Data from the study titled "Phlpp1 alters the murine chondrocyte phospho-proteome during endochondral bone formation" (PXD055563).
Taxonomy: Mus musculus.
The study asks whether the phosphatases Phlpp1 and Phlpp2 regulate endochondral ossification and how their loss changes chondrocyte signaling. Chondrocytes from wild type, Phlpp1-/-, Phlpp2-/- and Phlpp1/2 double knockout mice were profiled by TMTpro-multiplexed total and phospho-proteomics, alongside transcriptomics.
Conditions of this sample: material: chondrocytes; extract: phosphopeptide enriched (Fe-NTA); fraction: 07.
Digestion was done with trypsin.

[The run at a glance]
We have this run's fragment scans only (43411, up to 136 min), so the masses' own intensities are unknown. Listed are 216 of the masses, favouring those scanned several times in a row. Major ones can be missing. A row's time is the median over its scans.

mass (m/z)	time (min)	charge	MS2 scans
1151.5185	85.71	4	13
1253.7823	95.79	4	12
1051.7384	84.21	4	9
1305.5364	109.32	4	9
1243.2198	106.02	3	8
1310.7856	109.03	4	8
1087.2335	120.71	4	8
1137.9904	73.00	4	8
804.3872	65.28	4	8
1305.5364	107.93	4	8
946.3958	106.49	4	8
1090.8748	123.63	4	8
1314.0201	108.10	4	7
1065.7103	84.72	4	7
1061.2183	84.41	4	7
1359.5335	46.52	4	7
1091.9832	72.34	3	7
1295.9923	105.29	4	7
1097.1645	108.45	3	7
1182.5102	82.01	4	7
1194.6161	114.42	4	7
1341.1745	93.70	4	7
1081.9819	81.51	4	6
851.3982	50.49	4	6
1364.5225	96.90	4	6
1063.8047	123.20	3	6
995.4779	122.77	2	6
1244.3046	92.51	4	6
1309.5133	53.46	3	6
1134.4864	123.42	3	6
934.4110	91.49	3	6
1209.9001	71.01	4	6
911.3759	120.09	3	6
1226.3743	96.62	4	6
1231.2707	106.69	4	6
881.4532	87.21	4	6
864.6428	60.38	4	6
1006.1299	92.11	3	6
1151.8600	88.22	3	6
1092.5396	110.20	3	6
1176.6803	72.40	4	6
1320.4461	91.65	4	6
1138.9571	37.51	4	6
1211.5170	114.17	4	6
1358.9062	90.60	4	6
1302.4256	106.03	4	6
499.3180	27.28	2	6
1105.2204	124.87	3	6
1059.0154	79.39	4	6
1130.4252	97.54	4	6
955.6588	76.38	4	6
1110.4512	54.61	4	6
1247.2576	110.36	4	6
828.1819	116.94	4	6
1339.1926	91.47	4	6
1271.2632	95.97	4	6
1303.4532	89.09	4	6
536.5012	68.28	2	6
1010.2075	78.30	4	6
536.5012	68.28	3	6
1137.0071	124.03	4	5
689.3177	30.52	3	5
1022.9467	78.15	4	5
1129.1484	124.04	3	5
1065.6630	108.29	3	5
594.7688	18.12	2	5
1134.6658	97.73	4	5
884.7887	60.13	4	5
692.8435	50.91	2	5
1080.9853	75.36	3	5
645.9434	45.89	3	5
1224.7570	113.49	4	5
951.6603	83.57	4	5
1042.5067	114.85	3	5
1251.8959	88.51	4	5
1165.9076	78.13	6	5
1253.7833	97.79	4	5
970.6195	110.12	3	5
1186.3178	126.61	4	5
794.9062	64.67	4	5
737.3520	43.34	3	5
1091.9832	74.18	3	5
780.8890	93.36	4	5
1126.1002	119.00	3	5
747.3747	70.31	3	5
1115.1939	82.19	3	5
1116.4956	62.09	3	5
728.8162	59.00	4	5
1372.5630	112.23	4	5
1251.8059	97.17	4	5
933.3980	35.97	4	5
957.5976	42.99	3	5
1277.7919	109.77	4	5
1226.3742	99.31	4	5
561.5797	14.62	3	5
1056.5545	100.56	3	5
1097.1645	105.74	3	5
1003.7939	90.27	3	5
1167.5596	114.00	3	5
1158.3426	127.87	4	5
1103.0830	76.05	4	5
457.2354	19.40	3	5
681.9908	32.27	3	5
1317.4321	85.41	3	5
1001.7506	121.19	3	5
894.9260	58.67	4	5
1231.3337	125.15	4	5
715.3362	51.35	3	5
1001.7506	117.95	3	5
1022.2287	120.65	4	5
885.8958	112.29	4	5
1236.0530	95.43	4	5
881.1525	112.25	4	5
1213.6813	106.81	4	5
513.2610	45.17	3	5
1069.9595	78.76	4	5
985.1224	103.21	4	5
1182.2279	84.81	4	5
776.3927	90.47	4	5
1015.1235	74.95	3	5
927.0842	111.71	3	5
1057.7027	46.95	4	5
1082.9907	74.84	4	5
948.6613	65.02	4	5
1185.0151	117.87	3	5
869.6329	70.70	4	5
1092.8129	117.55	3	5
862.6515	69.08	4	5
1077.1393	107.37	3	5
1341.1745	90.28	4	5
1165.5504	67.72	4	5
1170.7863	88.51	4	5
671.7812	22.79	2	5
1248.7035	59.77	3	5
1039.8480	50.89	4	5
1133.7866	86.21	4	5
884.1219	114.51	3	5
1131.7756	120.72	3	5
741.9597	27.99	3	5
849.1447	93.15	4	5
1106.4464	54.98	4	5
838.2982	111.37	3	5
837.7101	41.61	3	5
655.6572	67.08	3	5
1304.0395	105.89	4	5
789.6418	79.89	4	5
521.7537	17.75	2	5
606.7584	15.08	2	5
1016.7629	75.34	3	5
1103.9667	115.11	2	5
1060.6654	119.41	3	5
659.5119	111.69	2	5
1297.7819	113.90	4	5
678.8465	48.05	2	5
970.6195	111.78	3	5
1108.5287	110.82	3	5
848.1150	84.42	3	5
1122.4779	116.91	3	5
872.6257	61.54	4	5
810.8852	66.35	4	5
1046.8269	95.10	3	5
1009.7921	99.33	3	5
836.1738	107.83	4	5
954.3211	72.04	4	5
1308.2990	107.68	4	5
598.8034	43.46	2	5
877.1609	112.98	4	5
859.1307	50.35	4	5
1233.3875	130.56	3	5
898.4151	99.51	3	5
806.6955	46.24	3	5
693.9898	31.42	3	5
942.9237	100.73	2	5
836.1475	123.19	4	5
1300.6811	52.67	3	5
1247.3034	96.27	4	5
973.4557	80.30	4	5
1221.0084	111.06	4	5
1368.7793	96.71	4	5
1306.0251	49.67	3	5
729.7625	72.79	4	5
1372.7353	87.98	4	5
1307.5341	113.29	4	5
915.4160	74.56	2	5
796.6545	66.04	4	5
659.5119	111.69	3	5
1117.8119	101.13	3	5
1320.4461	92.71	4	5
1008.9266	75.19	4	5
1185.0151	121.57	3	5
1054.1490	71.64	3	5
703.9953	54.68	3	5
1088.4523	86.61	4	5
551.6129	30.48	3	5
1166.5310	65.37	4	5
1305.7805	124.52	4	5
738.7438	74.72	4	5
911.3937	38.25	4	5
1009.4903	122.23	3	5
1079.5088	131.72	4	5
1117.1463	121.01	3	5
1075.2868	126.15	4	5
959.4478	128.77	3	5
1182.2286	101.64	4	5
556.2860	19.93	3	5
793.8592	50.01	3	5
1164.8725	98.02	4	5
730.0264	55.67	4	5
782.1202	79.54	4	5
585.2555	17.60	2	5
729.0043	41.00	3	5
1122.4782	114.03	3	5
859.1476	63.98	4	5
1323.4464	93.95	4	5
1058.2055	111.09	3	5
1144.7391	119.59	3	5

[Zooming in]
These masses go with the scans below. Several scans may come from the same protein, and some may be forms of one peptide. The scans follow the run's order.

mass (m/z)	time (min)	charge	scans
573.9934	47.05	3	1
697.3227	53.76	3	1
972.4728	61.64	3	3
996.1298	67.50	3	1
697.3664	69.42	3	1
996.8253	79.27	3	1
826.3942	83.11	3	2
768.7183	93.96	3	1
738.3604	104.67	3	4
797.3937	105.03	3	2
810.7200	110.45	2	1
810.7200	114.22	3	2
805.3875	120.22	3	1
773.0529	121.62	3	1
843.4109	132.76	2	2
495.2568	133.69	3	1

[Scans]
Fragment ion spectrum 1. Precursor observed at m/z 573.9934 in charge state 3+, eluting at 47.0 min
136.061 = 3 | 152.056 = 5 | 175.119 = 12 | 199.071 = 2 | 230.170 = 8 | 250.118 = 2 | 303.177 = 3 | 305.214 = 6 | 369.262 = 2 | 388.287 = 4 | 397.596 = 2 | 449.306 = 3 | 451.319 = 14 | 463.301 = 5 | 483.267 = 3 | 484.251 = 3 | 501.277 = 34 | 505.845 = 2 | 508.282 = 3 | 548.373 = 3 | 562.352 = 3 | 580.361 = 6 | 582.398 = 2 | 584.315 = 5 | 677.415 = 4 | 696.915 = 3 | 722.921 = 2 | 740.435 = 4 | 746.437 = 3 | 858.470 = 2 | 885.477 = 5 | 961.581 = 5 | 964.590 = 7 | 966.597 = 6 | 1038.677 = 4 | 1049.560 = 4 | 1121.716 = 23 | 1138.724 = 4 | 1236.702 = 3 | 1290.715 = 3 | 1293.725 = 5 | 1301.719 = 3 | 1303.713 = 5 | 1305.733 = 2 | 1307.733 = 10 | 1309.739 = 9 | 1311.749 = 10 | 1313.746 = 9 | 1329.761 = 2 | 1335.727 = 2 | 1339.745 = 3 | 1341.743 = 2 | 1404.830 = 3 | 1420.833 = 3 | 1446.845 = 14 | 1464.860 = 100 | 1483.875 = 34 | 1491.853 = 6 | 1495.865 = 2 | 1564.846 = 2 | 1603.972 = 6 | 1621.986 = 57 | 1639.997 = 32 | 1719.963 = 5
What each peak is: 175.119 [y1], 303.177 [y2], 501.277 [y4], 369.262 [b1^2], 463.301 [b3^2], 1038.677 [b4], 483.267 [y4-H2O], 484.251 [y4-NH3], 584.315 [y5-H3PO4], 885.477 [y8-H3PO4], 1121.716 [b5-H3PO4], 1719.963 [precursor], 305.214 [cleaved tag]
Top hit: (tmtpro)-K(tmtpro)STLT(ph)PTQR (0.99)

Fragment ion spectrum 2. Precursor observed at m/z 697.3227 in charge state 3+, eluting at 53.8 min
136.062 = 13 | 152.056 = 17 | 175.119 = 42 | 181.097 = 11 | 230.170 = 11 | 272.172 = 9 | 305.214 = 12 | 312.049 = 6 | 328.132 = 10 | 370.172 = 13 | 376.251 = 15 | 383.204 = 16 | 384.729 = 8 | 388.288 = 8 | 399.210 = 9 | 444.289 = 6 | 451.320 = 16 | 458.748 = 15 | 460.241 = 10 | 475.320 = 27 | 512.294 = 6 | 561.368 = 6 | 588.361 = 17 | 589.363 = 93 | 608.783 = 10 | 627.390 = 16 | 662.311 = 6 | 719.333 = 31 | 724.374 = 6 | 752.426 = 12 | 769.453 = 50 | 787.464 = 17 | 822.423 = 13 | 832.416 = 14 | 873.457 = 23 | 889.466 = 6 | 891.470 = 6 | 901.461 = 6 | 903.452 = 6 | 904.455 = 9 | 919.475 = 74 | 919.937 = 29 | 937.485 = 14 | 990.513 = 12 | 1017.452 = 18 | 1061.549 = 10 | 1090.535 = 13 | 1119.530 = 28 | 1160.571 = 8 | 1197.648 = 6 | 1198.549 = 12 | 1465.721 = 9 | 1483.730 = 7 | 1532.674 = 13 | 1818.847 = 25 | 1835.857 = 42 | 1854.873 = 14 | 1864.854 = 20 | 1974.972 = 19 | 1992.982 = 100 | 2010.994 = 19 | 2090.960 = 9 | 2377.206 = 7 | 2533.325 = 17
What each peak is: 175.119 [y1], 662.311 [y6], 719.333 [y7], 832.416 [y8], 903.452 [y9], 1119.530 [y11], 370.172 [y3-NH3], 608.783 [y12-H2O^2], 627.390 [b3-H3PO4], 873.457 [b5-H3PO4], 1160.571 [b8-H3PO4], 305.214 [cleaved tag]
Top hit: (tmtpro)-RPS(ph)MDSEALGSTSPDR (0.70); else (tmtpro)-RPSMDS(ph)EALGSTSPDR (0.15)

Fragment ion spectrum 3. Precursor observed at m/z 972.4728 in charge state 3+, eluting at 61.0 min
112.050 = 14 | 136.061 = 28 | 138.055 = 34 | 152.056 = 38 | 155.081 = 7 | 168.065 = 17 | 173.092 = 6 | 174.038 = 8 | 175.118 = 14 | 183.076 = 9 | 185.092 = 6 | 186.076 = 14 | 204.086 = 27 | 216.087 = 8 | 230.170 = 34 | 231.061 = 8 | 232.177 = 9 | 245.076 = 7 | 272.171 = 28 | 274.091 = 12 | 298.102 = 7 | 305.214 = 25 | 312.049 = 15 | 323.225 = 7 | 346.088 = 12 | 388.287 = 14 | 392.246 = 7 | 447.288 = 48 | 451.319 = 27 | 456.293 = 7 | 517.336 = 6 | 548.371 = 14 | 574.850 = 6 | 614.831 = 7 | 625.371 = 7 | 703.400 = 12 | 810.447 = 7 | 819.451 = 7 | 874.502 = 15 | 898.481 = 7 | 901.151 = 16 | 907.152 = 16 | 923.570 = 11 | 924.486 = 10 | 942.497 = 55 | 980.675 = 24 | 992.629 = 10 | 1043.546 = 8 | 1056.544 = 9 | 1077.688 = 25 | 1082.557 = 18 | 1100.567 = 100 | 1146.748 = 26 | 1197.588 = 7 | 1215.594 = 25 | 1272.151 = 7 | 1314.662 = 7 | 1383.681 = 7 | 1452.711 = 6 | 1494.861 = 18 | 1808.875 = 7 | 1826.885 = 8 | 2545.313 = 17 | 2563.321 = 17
What each peak is: 175.118 [y1], 272.171 [y2], 942.497 [y9], 1043.546 [y10], 1100.567 [y11], 1215.594 [y12], 1314.662 [y13], 392.246 [b1], 456.293 [b3^2], 924.486 [y9-H2O], 1082.557 [y11-H2O], 1197.588 [y12-H2O], 1383.681 [y14-H2O], 447.288 [b3-H2O^2], 574.850 [b6-H3PO4^2], 614.831 [b6-H2O^2], 305.214 [cleaved tag]
Top hit: (tmtpro)-SK(tmtpro)SPAS(ph)T(ph)SSVN(deam)GTPGSQLSTPR (0.90)

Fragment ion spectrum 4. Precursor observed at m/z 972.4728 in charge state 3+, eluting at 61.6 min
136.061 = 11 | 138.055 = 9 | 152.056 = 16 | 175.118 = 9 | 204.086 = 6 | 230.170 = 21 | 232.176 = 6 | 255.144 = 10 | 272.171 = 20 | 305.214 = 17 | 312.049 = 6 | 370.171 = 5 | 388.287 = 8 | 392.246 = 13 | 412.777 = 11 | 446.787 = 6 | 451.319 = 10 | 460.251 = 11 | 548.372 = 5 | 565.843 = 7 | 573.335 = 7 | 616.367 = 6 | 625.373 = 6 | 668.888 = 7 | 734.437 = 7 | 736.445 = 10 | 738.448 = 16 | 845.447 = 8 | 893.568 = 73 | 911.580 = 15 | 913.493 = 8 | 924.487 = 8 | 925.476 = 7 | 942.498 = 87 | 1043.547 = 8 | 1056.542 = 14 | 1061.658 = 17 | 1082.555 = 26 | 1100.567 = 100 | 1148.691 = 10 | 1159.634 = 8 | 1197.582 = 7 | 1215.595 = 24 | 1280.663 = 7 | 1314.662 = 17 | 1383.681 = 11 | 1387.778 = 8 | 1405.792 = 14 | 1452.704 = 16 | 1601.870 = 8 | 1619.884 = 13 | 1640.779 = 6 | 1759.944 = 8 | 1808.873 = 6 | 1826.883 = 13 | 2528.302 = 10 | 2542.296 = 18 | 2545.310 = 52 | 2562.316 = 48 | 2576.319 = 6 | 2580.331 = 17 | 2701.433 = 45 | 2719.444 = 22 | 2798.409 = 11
Same precursor as scan 3. A modification may sit on another residue here, which would move the fragments between the two sites. The peaks in common include that scan's b1, y1, y2, y9, y10, y11, y12 and y13.
What each peak is: 175.118 [y1], 272.171 [y2], 460.251 [y4], 573.335 [y5], 845.447 [y8], 942.498 [y9], 1043.547 [y10], 1100.567 [y11], 1215.595 [y12], 1314.662 [y13], 392.246 [b1], 412.777 [b2^2], 911.580 [b3], 255.144 [y2-NH3], 924.487 [y9-H2O], 925.476 [y9-NH3], 1082.555 [y11-H2O], 1197.582 [y12-H2O], 1383.681 [y14-H2O], 893.568 [b3-H2O], 1061.658 [b5-H2O], 1148.691 [b6-H2O], 625.373 [b7-H3PO4^2], 370.171 [internal PGSQ], 305.214 [cleaved tag]
Top hit: (tmtpro)-SK(tmtpro)SPAST(ph)S(ph)SVN(deam)GTPGSQLSTPR (0.90)

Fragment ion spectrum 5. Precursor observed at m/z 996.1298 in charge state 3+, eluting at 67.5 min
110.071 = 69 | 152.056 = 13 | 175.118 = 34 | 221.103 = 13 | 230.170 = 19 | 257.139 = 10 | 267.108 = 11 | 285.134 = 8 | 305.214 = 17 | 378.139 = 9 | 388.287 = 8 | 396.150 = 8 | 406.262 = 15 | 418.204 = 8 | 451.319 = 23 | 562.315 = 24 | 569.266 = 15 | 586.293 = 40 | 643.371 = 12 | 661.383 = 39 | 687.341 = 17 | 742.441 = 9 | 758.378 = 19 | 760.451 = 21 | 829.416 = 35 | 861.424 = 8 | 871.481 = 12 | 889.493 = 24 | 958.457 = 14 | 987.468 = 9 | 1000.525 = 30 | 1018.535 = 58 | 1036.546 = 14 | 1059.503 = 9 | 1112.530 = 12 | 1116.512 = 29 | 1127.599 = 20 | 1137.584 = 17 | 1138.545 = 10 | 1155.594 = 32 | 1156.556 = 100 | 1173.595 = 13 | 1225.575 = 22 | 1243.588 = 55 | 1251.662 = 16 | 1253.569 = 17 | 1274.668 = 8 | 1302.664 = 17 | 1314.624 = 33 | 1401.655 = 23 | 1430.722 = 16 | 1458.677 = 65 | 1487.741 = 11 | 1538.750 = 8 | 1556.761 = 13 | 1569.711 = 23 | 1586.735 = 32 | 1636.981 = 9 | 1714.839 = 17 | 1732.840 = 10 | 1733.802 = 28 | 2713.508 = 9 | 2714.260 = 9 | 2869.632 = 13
What each peak is: 175.118 [y1], 418.204 [y4], 586.293 [y6], 687.341 [y7], 758.378 [y8], 829.416 [y9], 958.457 [y10], 1059.503 [y11], 1156.556 [y12], 1243.588 [y13], 1314.624 [y14], 1401.655 [y15], 1458.677 [y16], 1586.735 [y17], 1733.802 [y18], 406.262 [b1], 987.468 [b6], 1116.512 [b7], 1253.569 [b8], 569.266 [y6-NH3], 285.134 [y6-NH3^2], 1138.545 [y12-H2O], 1225.575 [y13-H2O], 1569.711 [y17-NH3], 562.315 [b3-H3PO4], 661.383 [b4-H3PO4], 760.451 [b5-H3PO4], 889.493 [b6-H3PO4], 1018.535 [b7-H3PO4], 1155.594 [b8-H3PO4], 1302.664 [b9-H3PO4], 1430.722 [b10-H3PO4], 1487.741 [b11-H3PO4], 1732.840 [b14-H3PO4], 2714.260 [b25-H3PO4], 267.108 [internal EH], 378.139 [internal EEH-H2O], 396.150 [internal EEH], 110.071 [imm(H)], 305.214 [cleaved tag]
Top hit: (tmtpro)-TSS(ph)VVEEHFQGSASPTEAATPAAGDR (0.65); else (tmtpro)-TS(ph)SVVEEHFQGSASPTEAATPAAGDR (0.30)

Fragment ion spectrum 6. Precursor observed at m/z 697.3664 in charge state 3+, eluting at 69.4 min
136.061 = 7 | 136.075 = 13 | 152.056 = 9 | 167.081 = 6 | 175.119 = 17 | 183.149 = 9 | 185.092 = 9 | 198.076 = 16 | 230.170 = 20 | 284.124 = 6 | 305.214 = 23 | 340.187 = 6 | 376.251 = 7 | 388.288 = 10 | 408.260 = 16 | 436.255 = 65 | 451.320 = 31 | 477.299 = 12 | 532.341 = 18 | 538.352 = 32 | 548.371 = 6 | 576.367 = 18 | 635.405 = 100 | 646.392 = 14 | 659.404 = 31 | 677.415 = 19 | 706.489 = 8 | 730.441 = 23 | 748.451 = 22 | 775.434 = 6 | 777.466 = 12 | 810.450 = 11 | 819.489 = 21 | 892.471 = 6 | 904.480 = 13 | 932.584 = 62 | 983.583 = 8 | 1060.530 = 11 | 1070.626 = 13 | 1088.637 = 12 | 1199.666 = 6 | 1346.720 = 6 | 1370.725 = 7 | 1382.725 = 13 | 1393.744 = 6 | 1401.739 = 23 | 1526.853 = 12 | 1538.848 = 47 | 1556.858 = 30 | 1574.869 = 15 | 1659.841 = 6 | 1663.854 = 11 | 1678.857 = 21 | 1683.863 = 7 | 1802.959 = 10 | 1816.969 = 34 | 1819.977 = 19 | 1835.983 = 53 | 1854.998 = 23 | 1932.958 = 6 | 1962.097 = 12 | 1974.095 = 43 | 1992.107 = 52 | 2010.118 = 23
What each peak is: 175.119 [y1], 706.489 [y3], 932.584 [y5], 436.255 [b1], 646.392 [b3], 775.434 [b4], 904.480 [b5], 1088.637 [y7-H3PO4], 1346.720 [y9-H3PO4], 1556.858 [y11-H3PO4], 1060.530 [b7-H3PO4], 408.260 [a1], 340.187 [internal PIE], 659.404 [internal PEK(tmtpro)], 305.214 [cleaved tag]
Top hit: (tmtpro)-MPIEESS(ph)PEK(tmtpro)VR (0.90); else (tmtpro)-MPIEES(ph)SPEK(tmtpro)VR (0.10)

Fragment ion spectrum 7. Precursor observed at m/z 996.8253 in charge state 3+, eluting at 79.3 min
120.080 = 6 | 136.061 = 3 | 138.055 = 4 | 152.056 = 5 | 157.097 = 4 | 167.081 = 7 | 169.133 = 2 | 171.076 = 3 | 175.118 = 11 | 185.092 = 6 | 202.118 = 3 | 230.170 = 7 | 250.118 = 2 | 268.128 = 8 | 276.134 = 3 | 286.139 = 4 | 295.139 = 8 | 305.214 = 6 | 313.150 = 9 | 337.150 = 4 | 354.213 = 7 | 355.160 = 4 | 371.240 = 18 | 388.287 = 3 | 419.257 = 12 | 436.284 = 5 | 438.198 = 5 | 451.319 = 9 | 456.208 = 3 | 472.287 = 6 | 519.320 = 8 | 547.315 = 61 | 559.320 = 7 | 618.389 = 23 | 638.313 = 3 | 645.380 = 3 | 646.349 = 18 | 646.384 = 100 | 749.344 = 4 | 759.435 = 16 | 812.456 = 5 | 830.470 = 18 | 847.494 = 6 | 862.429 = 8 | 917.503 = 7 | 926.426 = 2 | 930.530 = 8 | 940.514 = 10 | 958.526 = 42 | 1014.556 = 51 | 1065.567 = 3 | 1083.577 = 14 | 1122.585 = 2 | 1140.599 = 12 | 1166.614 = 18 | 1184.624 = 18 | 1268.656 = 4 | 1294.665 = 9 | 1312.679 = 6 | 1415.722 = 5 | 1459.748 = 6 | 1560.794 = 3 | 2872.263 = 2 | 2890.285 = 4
What each peak is: 175.118 [y1], 371.240 [y3], 472.287 [y4], 559.320 [y5], 646.349 [y6], 759.435 [y7], 917.503 [y9], 1014.556 [y10], 419.257 [b1], 547.315 [b2], 646.384 [b3], 830.470 [b5], 958.526 [b6], 354.213 [y3-NH3], 1083.577 [y11-H3PO4], 1184.624 [y12-H3PO4], 1459.748 [y14-H3PO4], 812.456 [b5-H2O], 940.514 [b6-H2O], 1312.679 [b10-H2O], 1560.794 [b12-H2O], 519.320 [a2], 618.389 [a3], 930.530 [a6], 157.097 [internal PS-CO], 167.081 [internal PS-H2O], 185.092 [internal PS], 268.128 [internal PST-H2O], 276.134 [internal FQ], 286.139 [internal PST], 295.139 [internal PSQ-H2O], 313.150 [internal PSQ], 120.080 [imm(F)], 305.214 [cleaved tag]
Top hit: (tmtpro)-NQVPSQPSTSTFQTS(ph)PSALSSTPVR (0.98)

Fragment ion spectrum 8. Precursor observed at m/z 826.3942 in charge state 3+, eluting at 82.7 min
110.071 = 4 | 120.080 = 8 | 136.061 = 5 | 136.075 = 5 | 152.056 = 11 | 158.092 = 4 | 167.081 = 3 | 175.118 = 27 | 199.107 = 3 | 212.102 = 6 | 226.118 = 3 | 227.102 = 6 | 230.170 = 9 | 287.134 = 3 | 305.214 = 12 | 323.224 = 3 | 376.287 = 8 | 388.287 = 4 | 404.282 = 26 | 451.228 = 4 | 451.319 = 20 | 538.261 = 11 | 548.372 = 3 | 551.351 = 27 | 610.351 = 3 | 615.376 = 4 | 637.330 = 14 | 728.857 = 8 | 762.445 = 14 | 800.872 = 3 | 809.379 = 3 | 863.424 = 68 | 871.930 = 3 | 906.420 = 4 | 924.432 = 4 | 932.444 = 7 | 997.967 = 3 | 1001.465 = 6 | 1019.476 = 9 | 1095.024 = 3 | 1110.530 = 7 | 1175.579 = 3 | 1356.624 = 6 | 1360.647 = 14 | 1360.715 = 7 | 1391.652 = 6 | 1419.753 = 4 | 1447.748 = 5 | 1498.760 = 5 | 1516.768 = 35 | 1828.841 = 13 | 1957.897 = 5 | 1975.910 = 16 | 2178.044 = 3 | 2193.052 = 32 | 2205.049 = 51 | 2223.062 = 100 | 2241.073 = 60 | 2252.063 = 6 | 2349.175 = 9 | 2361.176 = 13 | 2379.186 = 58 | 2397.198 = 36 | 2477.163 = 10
What each peak is: 175.118 [y1], 451.228 [y3], 226.118 [y3^2], 538.261 [y4], 637.330 [y5], 863.424 [y7], 404.282 [b1], 551.351 [b2], 762.445 [b4], 1360.715 [b9], 1447.748 [b10], 158.092 [y1-NH3], 287.134 [y2-NH3], 932.444 [y8-H3PO4], 1019.476 [y9-H3PO4], 1175.579 [y10-H3PO4], 1391.652 [y12-H3PO4], 809.379 [y14-H3PO4^2], 1828.841 [y16-H3PO4], 1975.910 [y17-H3PO4], 1516.768 [b11-H3PO4], 871.930 [b13-H3PO4^2], 376.287 [a1], 1419.753 [a10], 2477.163 [precursor], 199.107 [internal PE-CO], 212.102 [internal PN], 227.102 [internal PE], 120.080 [imm(F)], 305.214 [cleaved tag]
Top hit: (tmtpro)-VFPNPESERSS(ph)PEVSFER (0.98)

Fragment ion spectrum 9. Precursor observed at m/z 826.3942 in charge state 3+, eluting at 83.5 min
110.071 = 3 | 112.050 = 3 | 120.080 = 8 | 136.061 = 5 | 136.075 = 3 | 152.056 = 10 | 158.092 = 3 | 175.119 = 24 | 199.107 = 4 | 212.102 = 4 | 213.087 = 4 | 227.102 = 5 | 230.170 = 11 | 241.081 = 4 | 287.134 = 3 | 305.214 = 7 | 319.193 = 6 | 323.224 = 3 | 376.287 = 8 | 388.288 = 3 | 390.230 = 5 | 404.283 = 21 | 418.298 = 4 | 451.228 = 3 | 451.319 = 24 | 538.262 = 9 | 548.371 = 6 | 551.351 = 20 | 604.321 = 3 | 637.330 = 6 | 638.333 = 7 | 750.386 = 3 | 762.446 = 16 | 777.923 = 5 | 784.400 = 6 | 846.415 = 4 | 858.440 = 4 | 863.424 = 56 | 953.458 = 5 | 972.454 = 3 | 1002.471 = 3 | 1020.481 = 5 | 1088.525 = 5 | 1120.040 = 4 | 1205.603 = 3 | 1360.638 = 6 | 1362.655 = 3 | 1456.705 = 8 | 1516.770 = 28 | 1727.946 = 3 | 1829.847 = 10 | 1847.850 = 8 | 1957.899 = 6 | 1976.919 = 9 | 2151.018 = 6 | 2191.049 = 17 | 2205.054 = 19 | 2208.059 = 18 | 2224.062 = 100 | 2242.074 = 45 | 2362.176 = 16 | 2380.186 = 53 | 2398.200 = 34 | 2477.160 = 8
The same precursor as scan 8. Recurring here: that scan's b1, b2, b4, y1, y3, y4, y5 and y7.
What each peak is: 175.119 [y1], 451.228 [y3], 538.262 [y4], 637.330 [y5], 863.424 [y7], 404.283 [b1], 551.351 [b2], 762.446 [b4], 158.092 [y1-NH3], 287.134 [y2-NH3], 1516.770 [b11-H3PO4], 376.287 [a1], 2477.160 [precursor], 120.080 [imm(F)], 305.214 [cleaved tag]
Top hit: (tmtpro)-VFPNPESERSS(ph)PEVSFER (0.70); else (tmtpro)-VFPNPESERS(ph)SPEVSFER (0.10); else (tmtpro)-VFPNPES(ph)ERSSPEVSFER (0.05)

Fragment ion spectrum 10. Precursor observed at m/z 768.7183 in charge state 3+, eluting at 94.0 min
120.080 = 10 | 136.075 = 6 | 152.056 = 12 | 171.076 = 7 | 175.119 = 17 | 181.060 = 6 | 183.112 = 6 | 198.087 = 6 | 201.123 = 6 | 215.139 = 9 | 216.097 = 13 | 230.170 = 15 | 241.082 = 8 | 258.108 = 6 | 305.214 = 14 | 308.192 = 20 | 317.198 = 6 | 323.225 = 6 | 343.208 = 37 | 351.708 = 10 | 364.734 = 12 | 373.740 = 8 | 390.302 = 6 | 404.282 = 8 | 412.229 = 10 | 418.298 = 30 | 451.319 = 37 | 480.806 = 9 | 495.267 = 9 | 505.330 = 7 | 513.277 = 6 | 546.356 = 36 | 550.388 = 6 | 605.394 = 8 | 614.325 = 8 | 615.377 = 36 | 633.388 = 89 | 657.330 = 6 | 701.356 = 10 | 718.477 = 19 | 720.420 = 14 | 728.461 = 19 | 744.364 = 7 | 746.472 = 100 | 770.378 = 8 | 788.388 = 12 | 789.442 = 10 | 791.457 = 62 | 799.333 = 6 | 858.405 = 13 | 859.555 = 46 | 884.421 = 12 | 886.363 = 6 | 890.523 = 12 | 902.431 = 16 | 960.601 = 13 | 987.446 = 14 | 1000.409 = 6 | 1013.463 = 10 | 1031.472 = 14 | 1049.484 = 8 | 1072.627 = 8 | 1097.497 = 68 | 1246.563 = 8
What each peak is: 175.119 [y1], 343.208 [y3], 799.333 [y7], 886.363 [y8], 1000.409 [y9], 418.298 [b1], 546.356 [b2], 633.388 [b3], 746.472 [b4], 859.555 [b5], 960.601 [b6], 412.229 [y4-H3PO4], 513.277 [y5-H3PO4], 614.325 [y6-H3PO4], 701.356 [y7-H3PO4], 788.388 [y8-H3PO4], 902.431 [y9-H3PO4], 1031.472 [y10-H3PO4], 1246.563 [y12-H3PO4], 615.377 [b3-H2O], 728.461 [b4-H2O], 390.302 [a1], 605.394 [a3], 718.477 [a4], 183.112 [internal SL-H2O], 198.087 [internal QS-H2O], 201.123 [internal SL], 215.139 [internal LT], 216.097 [internal QS], 258.108 [internal QE], 305.214 [cleaved tag]
Top hit: (tmtpro)-LQSLLTSQENSSTTS(ph)PAR (0.98)

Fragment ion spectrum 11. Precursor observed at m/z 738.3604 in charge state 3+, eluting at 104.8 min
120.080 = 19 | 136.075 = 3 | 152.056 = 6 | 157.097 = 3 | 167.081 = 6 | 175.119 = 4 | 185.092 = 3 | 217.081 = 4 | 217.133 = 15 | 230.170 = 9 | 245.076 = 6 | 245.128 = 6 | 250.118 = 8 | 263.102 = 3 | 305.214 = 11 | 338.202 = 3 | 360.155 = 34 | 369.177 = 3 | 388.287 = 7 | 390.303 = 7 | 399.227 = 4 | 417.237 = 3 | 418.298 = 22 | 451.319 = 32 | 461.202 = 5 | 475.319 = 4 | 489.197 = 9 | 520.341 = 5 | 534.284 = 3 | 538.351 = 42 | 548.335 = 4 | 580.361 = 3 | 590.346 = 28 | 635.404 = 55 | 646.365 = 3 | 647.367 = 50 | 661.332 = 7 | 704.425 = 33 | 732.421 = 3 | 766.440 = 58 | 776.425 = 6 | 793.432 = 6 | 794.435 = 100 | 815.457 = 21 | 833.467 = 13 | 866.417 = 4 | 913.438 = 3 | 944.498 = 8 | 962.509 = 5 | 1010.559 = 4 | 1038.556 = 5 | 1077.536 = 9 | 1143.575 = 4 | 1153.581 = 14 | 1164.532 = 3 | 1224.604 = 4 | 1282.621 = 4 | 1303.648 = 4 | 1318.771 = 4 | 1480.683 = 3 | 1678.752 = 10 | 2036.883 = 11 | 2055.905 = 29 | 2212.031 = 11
What each peak is: 451.319 [y1], 538.351 [y2], 635.404 [y3], 418.298 [b1], 475.319 [b2], 590.346 [b3], 647.367 [b4], 794.435 [b5], 1038.556 [b7], 1153.581 [b8], 1282.621 [b9], 520.341 [y2-H2O], 704.425 [y4-H3PO4], 833.467 [y5-H3PO4], 913.438 [y5-H2O], 417.237 [y5-H3PO4^2], 962.509 [y6-H3PO4], 1077.536 [y7-H3PO4], 1224.604 [y8-H3PO4], 661.332 [y9-H3PO4^2], 776.425 [b5-H2O], 1480.683 [b11-H3PO4], 390.303 [a1], 766.440 [a5], 1010.559 [a7], 157.097 [internal PS-CO], 167.081 [internal PS-H2O], 185.092 [internal PS], 217.081 [internal DE-CO], 217.133 [internal FP-CO], 245.076 [internal DE], 245.128 [internal FP], 263.102 [internal FD], 360.155 [internal PFD], 489.197 [internal PFDE], 120.080 [imm(F)], 305.214 [cleaved tag]
Top hit: (tmtpro)-IGDGFPFDEES(ph)PSK(tmtpro) (0.99)

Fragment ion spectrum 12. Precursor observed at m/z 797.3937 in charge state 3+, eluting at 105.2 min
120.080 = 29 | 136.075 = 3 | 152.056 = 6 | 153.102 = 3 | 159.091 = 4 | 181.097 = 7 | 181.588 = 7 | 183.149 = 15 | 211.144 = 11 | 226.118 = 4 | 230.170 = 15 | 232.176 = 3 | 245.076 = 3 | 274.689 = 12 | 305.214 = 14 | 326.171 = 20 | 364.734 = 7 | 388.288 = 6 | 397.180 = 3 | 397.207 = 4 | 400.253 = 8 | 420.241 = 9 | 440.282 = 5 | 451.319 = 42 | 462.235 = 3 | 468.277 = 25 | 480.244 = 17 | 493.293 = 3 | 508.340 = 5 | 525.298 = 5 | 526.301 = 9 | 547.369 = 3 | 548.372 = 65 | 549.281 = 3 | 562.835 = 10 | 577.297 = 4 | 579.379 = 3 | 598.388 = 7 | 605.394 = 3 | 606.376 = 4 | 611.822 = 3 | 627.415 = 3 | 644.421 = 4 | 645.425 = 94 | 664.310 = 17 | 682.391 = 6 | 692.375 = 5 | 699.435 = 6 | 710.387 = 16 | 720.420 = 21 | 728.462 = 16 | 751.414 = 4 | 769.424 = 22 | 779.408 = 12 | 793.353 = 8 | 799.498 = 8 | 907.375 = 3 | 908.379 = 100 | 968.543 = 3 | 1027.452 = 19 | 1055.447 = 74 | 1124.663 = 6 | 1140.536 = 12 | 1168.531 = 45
What each peak is: 451.319 [y1], 548.372 [y2], 274.689 [y2^2], 645.425 [y3], 611.822 [y8^2], 420.241 [b1], 549.281 [b2], 664.310 [b3], 793.353 [b4], 908.379 [b5], 1055.447 [b6], 1168.531 [b7], 627.415 [y3-H2O], 728.462 [y4-H3PO4], 364.734 [y4-H3PO4^2], 799.498 [y5-H3PO4], 400.253 [y5-H3PO4^2], 1124.663 [y8-H3PO4], 562.835 [y8-H3PO4^2], 1027.452 [a6], 1140.536 [a7], 183.149 [internal LP-CO], 211.144 [internal LP], 245.076 [internal ED], 326.171 [internal PLD], 397.207 [internal PLDA], 120.080 [imm(F)], 305.214 [cleaved tag]
Top hit: (tmtpro)-DEDEDFLPLDAT(ph)PPK(tmtpro) (0.99)

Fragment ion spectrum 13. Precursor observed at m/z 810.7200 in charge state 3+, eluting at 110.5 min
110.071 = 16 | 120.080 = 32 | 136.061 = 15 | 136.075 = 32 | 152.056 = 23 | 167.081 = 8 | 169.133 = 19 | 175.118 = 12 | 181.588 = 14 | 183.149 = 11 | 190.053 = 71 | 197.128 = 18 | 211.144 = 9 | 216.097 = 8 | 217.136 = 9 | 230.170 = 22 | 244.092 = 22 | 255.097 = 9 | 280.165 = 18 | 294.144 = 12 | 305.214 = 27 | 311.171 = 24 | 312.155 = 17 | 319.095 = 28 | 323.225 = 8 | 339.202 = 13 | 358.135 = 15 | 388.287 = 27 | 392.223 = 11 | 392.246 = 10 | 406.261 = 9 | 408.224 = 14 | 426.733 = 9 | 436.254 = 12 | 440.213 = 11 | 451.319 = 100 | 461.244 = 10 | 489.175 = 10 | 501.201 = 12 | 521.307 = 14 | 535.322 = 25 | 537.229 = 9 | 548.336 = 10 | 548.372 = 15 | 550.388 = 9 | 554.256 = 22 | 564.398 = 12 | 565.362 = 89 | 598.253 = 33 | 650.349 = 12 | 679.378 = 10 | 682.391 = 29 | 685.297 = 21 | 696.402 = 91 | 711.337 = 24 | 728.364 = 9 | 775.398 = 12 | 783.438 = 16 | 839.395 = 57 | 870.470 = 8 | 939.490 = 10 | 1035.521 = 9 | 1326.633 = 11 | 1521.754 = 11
What each peak is: 451.319 [y1], 565.362 [y2], 696.402 [y3], 190.053 [b1], 319.095 [b2], 548.336 [y2-NH3], 679.378 [y3-NH3], 255.097 [b2-CH4SO], 501.201 [b4-H3PO4], 598.253 [b5-H3PO4], 711.337 [b6-H3PO4], 839.395 [b7-H3PO4], 1035.521 [b9-H3PO4], 169.133 [internal PV-CO], 183.149 [internal PL-CO], 197.128 [internal PV], 211.144 [internal PL], 216.097 [internal NE-CO], 244.092 [internal NE], 311.171 [internal PVN], 339.202 [internal PLQ], 358.135 [internal NEN], 436.254 [internal PLQP], 440.213 [internal PVNE], 489.175 [internal NENM], 535.322 [internal PLQPV], 554.256 [internal PVNEN], 685.297 [internal PVNENM], 305.214 [cleaved tag]
Top hit: (ac)-M(ox)ELS(ph)PLQPVNENMLMNK(tmtpro) (0.99)

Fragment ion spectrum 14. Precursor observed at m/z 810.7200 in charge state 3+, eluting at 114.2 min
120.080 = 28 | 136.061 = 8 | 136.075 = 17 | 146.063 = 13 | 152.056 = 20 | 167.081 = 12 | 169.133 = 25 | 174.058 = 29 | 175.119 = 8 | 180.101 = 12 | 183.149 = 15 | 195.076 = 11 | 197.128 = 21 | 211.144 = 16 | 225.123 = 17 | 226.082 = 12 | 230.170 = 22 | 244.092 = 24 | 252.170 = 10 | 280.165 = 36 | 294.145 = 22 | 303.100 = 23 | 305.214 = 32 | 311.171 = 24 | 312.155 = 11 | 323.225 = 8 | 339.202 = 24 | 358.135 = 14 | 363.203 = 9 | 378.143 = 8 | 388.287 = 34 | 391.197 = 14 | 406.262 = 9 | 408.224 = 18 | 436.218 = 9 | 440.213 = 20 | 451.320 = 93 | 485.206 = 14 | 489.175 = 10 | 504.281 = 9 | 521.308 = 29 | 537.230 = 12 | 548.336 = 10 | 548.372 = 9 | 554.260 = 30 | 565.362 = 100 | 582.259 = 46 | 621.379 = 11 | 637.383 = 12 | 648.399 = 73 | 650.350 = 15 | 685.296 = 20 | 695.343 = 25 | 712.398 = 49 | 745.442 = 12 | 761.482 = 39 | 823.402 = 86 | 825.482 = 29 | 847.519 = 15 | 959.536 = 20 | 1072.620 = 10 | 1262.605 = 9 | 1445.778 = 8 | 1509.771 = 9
What each peak is: 451.320 [y1], 565.362 [y2], 712.398 [y3], 825.482 [y4], 1509.771 [y10], 174.058 [b1], 303.100 [b2], 548.336 [y2-NH3], 648.399 [y3-CH4SO], 761.482 [y4-CH4SO], 1445.778 [y10-CH4SO], 485.206 [b4-H3PO4], 582.259 [b5-H3PO4], 695.343 [b6-H3PO4], 823.402 [b7-H3PO4], 1262.605 [b11-H3PO4], 146.063 [a1], 311.171 [internal PVN], 339.202 [internal PLQ], 358.135 [internal NEN], 378.143 [internal LS(ph)P], 440.213 [internal PVNE], 489.175 [internal NENM], 554.260 [internal PVNEN], 685.296 [internal PVNENM], 305.214 [cleaved tag]
Top hit: (ac)-MELS(ph)PLQPVNENMLM(ox)NK(tmtpro) (0.99)

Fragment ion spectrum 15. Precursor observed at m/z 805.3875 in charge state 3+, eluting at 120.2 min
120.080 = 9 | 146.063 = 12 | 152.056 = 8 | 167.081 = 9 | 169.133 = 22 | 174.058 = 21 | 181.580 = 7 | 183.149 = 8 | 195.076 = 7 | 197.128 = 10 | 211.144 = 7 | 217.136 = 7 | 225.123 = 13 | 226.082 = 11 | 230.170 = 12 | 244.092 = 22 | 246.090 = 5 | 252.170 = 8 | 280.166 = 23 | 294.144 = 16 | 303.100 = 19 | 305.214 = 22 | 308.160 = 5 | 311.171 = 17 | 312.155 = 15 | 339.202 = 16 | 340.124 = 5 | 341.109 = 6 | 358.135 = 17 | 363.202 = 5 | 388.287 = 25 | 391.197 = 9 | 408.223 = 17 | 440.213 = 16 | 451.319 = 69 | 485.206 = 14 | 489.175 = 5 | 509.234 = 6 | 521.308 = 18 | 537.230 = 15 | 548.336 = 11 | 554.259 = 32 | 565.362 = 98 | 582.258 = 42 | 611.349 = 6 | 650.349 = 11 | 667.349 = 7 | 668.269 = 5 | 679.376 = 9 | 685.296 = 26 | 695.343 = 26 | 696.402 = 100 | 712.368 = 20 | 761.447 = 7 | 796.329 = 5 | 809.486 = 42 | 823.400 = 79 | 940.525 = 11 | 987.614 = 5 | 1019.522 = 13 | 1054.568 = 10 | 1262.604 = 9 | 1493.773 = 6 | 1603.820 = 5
Relative to scan 13, this peptide measures about 16.00 Da lighter. Recurring here: that scan's y1, y2 and y3. Shifted by that mass: scan 13's b1 to 174.058, b2 to 303.100.
What each peak is: 451.319 [y1], 565.362 [y2], 696.402 [y3], 809.486 [y4], 940.525 [y5], 1054.568 [y6], 1493.773 [y10], 174.058 [b1], 303.100 [b2], 548.336 [y2-NH3], 679.376 [y3-NH3], 1603.820 [y11-H2O], 485.206 [b4-H3PO4], 582.258 [b5-H3PO4], 695.343 [b6-H3PO4], 823.400 [b7-H3PO4], 1019.522 [b9-H3PO4], 1262.604 [b11-H3PO4], 146.063 [a1], 169.133 [internal PV-CO], 183.149 [internal PL-CO], 197.128 [internal PV], 211.144 [internal PL], 226.082 [internal NE-H2O], 244.092 [internal NE], 246.090 [internal NM], 311.171 [internal PVN], 339.202 [internal PLQ], 340.124 [internal NEN-H2O], 358.135 [internal NEN], 440.213 [internal PVNE], 489.175 [internal NENM], 554.259 [internal PVNEN], 685.296 [internal PVNENM], 305.214 [cleaved tag]
Top hit: (ac)-MELS(ph)PLQPVNENMLMNK(tmtpro) (0.99)

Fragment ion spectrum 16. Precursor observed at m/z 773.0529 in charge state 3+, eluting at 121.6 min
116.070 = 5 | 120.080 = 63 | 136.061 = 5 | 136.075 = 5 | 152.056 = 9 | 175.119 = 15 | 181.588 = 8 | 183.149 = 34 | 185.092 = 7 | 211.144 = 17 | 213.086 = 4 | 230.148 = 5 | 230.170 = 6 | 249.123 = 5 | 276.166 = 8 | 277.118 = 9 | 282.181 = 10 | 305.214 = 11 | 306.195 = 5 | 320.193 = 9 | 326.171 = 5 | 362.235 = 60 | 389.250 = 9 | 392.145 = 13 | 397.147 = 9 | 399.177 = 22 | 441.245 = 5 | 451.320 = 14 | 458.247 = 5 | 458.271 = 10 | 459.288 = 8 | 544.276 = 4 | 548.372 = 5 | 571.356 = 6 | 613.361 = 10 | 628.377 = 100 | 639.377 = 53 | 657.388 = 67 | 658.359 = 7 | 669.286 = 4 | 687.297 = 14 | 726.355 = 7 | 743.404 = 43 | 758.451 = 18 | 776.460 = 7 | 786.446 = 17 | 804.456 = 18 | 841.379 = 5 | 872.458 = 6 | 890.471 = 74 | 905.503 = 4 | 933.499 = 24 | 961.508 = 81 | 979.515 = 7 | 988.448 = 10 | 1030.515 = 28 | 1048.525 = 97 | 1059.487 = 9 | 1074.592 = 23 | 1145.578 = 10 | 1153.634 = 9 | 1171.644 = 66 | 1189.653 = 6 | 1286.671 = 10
What each peak is: 175.119 [y1], 276.166 [y2], 389.250 [y3], 726.355 [y6], 841.379 [y7], 988.448 [y8], 1059.487 [y9], 362.235 [b1], 459.288 [b2], 657.388 [b4], 804.456 [b5], 933.499 [b6], 1048.525 [b7], 1145.578 [b8], 458.271 [y4-H3PO4], 571.356 [y5-H3PO4], 628.377 [y6-H3PO4], 743.404 [y7-H3PO4], 890.471 [y8-H3PO4], 961.508 [y9-H3PO4], 1074.592 [y10-H3PO4], 1171.644 [y11-H3PO4], 1286.671 [y12-H3PO4], 639.377 [b4-H2O], 786.446 [b5-H2O], 1030.515 [b7-H2O], 776.460 [a5], 905.503 [a6], 183.149 [internal PL-CO], 185.092 [internal DP-CO], 211.144 [internal PL], 213.086 [internal DP], 249.123 [internal TF], 277.118 [internal FE], 282.181 [internal PLA], 326.171 [internal DPL], 392.145 [internal FED], 544.276 [internal PLAFD], 687.297 [internal PPTFED], 120.080 [imm(F)], 305.214 [cleaved tag]
Top hit: (tmtpro)-GPPTFEDPLAFDGLS(ph)LTR (0.98)

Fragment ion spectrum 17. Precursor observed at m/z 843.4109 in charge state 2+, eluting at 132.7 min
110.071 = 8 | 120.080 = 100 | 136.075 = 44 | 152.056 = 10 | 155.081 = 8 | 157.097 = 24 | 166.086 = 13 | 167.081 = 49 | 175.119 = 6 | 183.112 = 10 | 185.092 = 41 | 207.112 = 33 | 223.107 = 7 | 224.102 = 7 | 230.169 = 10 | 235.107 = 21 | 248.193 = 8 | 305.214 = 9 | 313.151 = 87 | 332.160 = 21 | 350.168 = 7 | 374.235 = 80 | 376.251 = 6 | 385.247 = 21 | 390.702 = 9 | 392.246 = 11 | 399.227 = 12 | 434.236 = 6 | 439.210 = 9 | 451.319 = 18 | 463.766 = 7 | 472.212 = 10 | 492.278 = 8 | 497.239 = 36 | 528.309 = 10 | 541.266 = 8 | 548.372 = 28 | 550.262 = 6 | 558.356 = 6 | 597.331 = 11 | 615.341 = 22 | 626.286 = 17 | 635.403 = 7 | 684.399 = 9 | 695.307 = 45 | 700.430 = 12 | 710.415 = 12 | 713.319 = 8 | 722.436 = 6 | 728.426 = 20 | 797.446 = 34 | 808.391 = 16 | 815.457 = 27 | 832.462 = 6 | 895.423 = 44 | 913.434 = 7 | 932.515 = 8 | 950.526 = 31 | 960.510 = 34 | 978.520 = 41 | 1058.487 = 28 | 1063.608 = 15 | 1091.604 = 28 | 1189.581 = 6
What each peak is: 166.086 [y1], 313.151 [y2], 497.239 [y4], 472.212 [b1], 626.286 [b3], 713.319 [b4], 913.434 [b6], 1189.581 [b8], 528.309 [b3-H3PO4], 615.341 [b4-H3PO4], 695.307 [b4-H2O], 728.426 [b5-H3PO4], 808.391 [b5-H2O], 815.457 [b6-H3PO4], 895.423 [b6-H2O], 978.520 [b7-H3PO4], 1058.487 [b7-H2O], 1091.604 [b8-H3PO4], 541.266 [a2], 155.081 [internal PG], 157.097 [internal PS-CO], 167.081 [internal PS-H2O], 185.092 [internal PS], 207.112 [internal SF-CO], 235.107 [internal SF], 332.160 [internal PSF], 120.080 [imm(F)], 136.075 [imm(Y)], 305.214 [cleaved tag]
Top hit: (tmtpro)-S(ph)PGSISYLPSFF (0.99)

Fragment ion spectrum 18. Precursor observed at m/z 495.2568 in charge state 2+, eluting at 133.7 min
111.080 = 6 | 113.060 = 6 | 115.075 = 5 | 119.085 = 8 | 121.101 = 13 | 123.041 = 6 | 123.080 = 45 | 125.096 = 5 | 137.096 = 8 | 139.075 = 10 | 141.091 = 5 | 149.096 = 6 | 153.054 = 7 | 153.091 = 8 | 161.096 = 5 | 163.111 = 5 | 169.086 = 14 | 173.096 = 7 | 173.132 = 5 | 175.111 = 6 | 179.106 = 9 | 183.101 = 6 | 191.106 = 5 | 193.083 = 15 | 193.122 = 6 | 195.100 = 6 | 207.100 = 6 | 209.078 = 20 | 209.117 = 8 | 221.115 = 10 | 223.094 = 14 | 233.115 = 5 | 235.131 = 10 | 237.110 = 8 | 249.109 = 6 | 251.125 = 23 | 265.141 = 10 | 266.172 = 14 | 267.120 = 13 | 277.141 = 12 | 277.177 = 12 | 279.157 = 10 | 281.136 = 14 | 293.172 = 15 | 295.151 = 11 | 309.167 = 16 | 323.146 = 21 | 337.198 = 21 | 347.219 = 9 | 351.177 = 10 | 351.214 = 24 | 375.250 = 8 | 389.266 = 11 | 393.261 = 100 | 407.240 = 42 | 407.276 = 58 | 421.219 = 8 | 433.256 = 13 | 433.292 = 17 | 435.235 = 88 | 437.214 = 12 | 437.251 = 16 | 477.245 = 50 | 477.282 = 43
What each peak is: nothing assigned
Top hit: none found

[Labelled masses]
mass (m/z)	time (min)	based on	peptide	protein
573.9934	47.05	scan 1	(tmtpro)-K(tmtpro)STLT(ph)PTQR	Ncor1
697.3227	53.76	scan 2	(tmtpro)-RPS(ph)MDSEALGSTSPDR (site uncertain)	Arhgef17
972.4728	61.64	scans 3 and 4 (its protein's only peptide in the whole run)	(tmtpro)-SK(tmtpro)SPAST(ph)S(ph)SVN(deam)GTPGSQLSTPR	Dclk1 (or a close relative) (rests on one peptide)
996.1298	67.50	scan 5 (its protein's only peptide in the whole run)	(tmtpro)-TSS(ph)VVEEHFQGSASPTEAATPAAGDR (site uncertain)	Zzef1 (rests on one peptide)
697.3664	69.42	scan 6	(tmtpro)-MPIEESS(ph)PEK(tmtpro)VR (site uncertain)	Ncor1
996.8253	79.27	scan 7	(tmtpro)-NQVPSQPSTSTFQTS(ph)PSALSSTPVR	a variant or close relative of Ncor1
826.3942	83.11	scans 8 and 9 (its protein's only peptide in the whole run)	(tmtpro)-VFPNPESERSS(ph)PEVSFER	Zfpm2 (rests on one peptide)
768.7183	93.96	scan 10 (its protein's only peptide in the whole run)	(tmtpro)-LQSLLTSQENSSTTS(ph)PAR	Cr1l (rests on one peptide)
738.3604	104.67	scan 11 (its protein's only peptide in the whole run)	(tmtpro)-IGDGFPFDEES(ph)PSK(tmtpro)	Helb (rests on one peptide)
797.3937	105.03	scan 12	(tmtpro)-DEDEDFLPLDAT(ph)PPK(tmtpro)	Top2a
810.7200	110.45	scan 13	(ac)-M(ox)ELS(ph)PLQPVNENMLMNK(tmtpro)	Top2a
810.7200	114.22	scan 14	(ac)-MELS(ph)PLQPVNENMLM(ox)NK(tmtpro)	Top2a
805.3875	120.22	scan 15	(ac)-MELS(ph)PLQPVNENMLMNK(tmtpro)	Top2a
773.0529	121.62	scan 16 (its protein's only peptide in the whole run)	(tmtpro)-GPPTFEDPLAFDGLS(ph)LTR	Evi5l (rests on one peptide)
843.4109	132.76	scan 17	(tmtpro)-S(ph)PGSISYLPSFF	Ncor1
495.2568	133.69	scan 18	unassigned	-

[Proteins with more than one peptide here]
- Scans 1, 6, 7 and 17: 4 peptides of Nuclear receptor corepressor 1 (Ncor1, Q60974) or of its close relatives.
- Scans 12, 13, 14 and 15: 2 peptides of DNA topoisomerase 2-alpha (Top2a, Q01320). These scans cover residues 1-17 and 1339-1353 of its 1528 residues.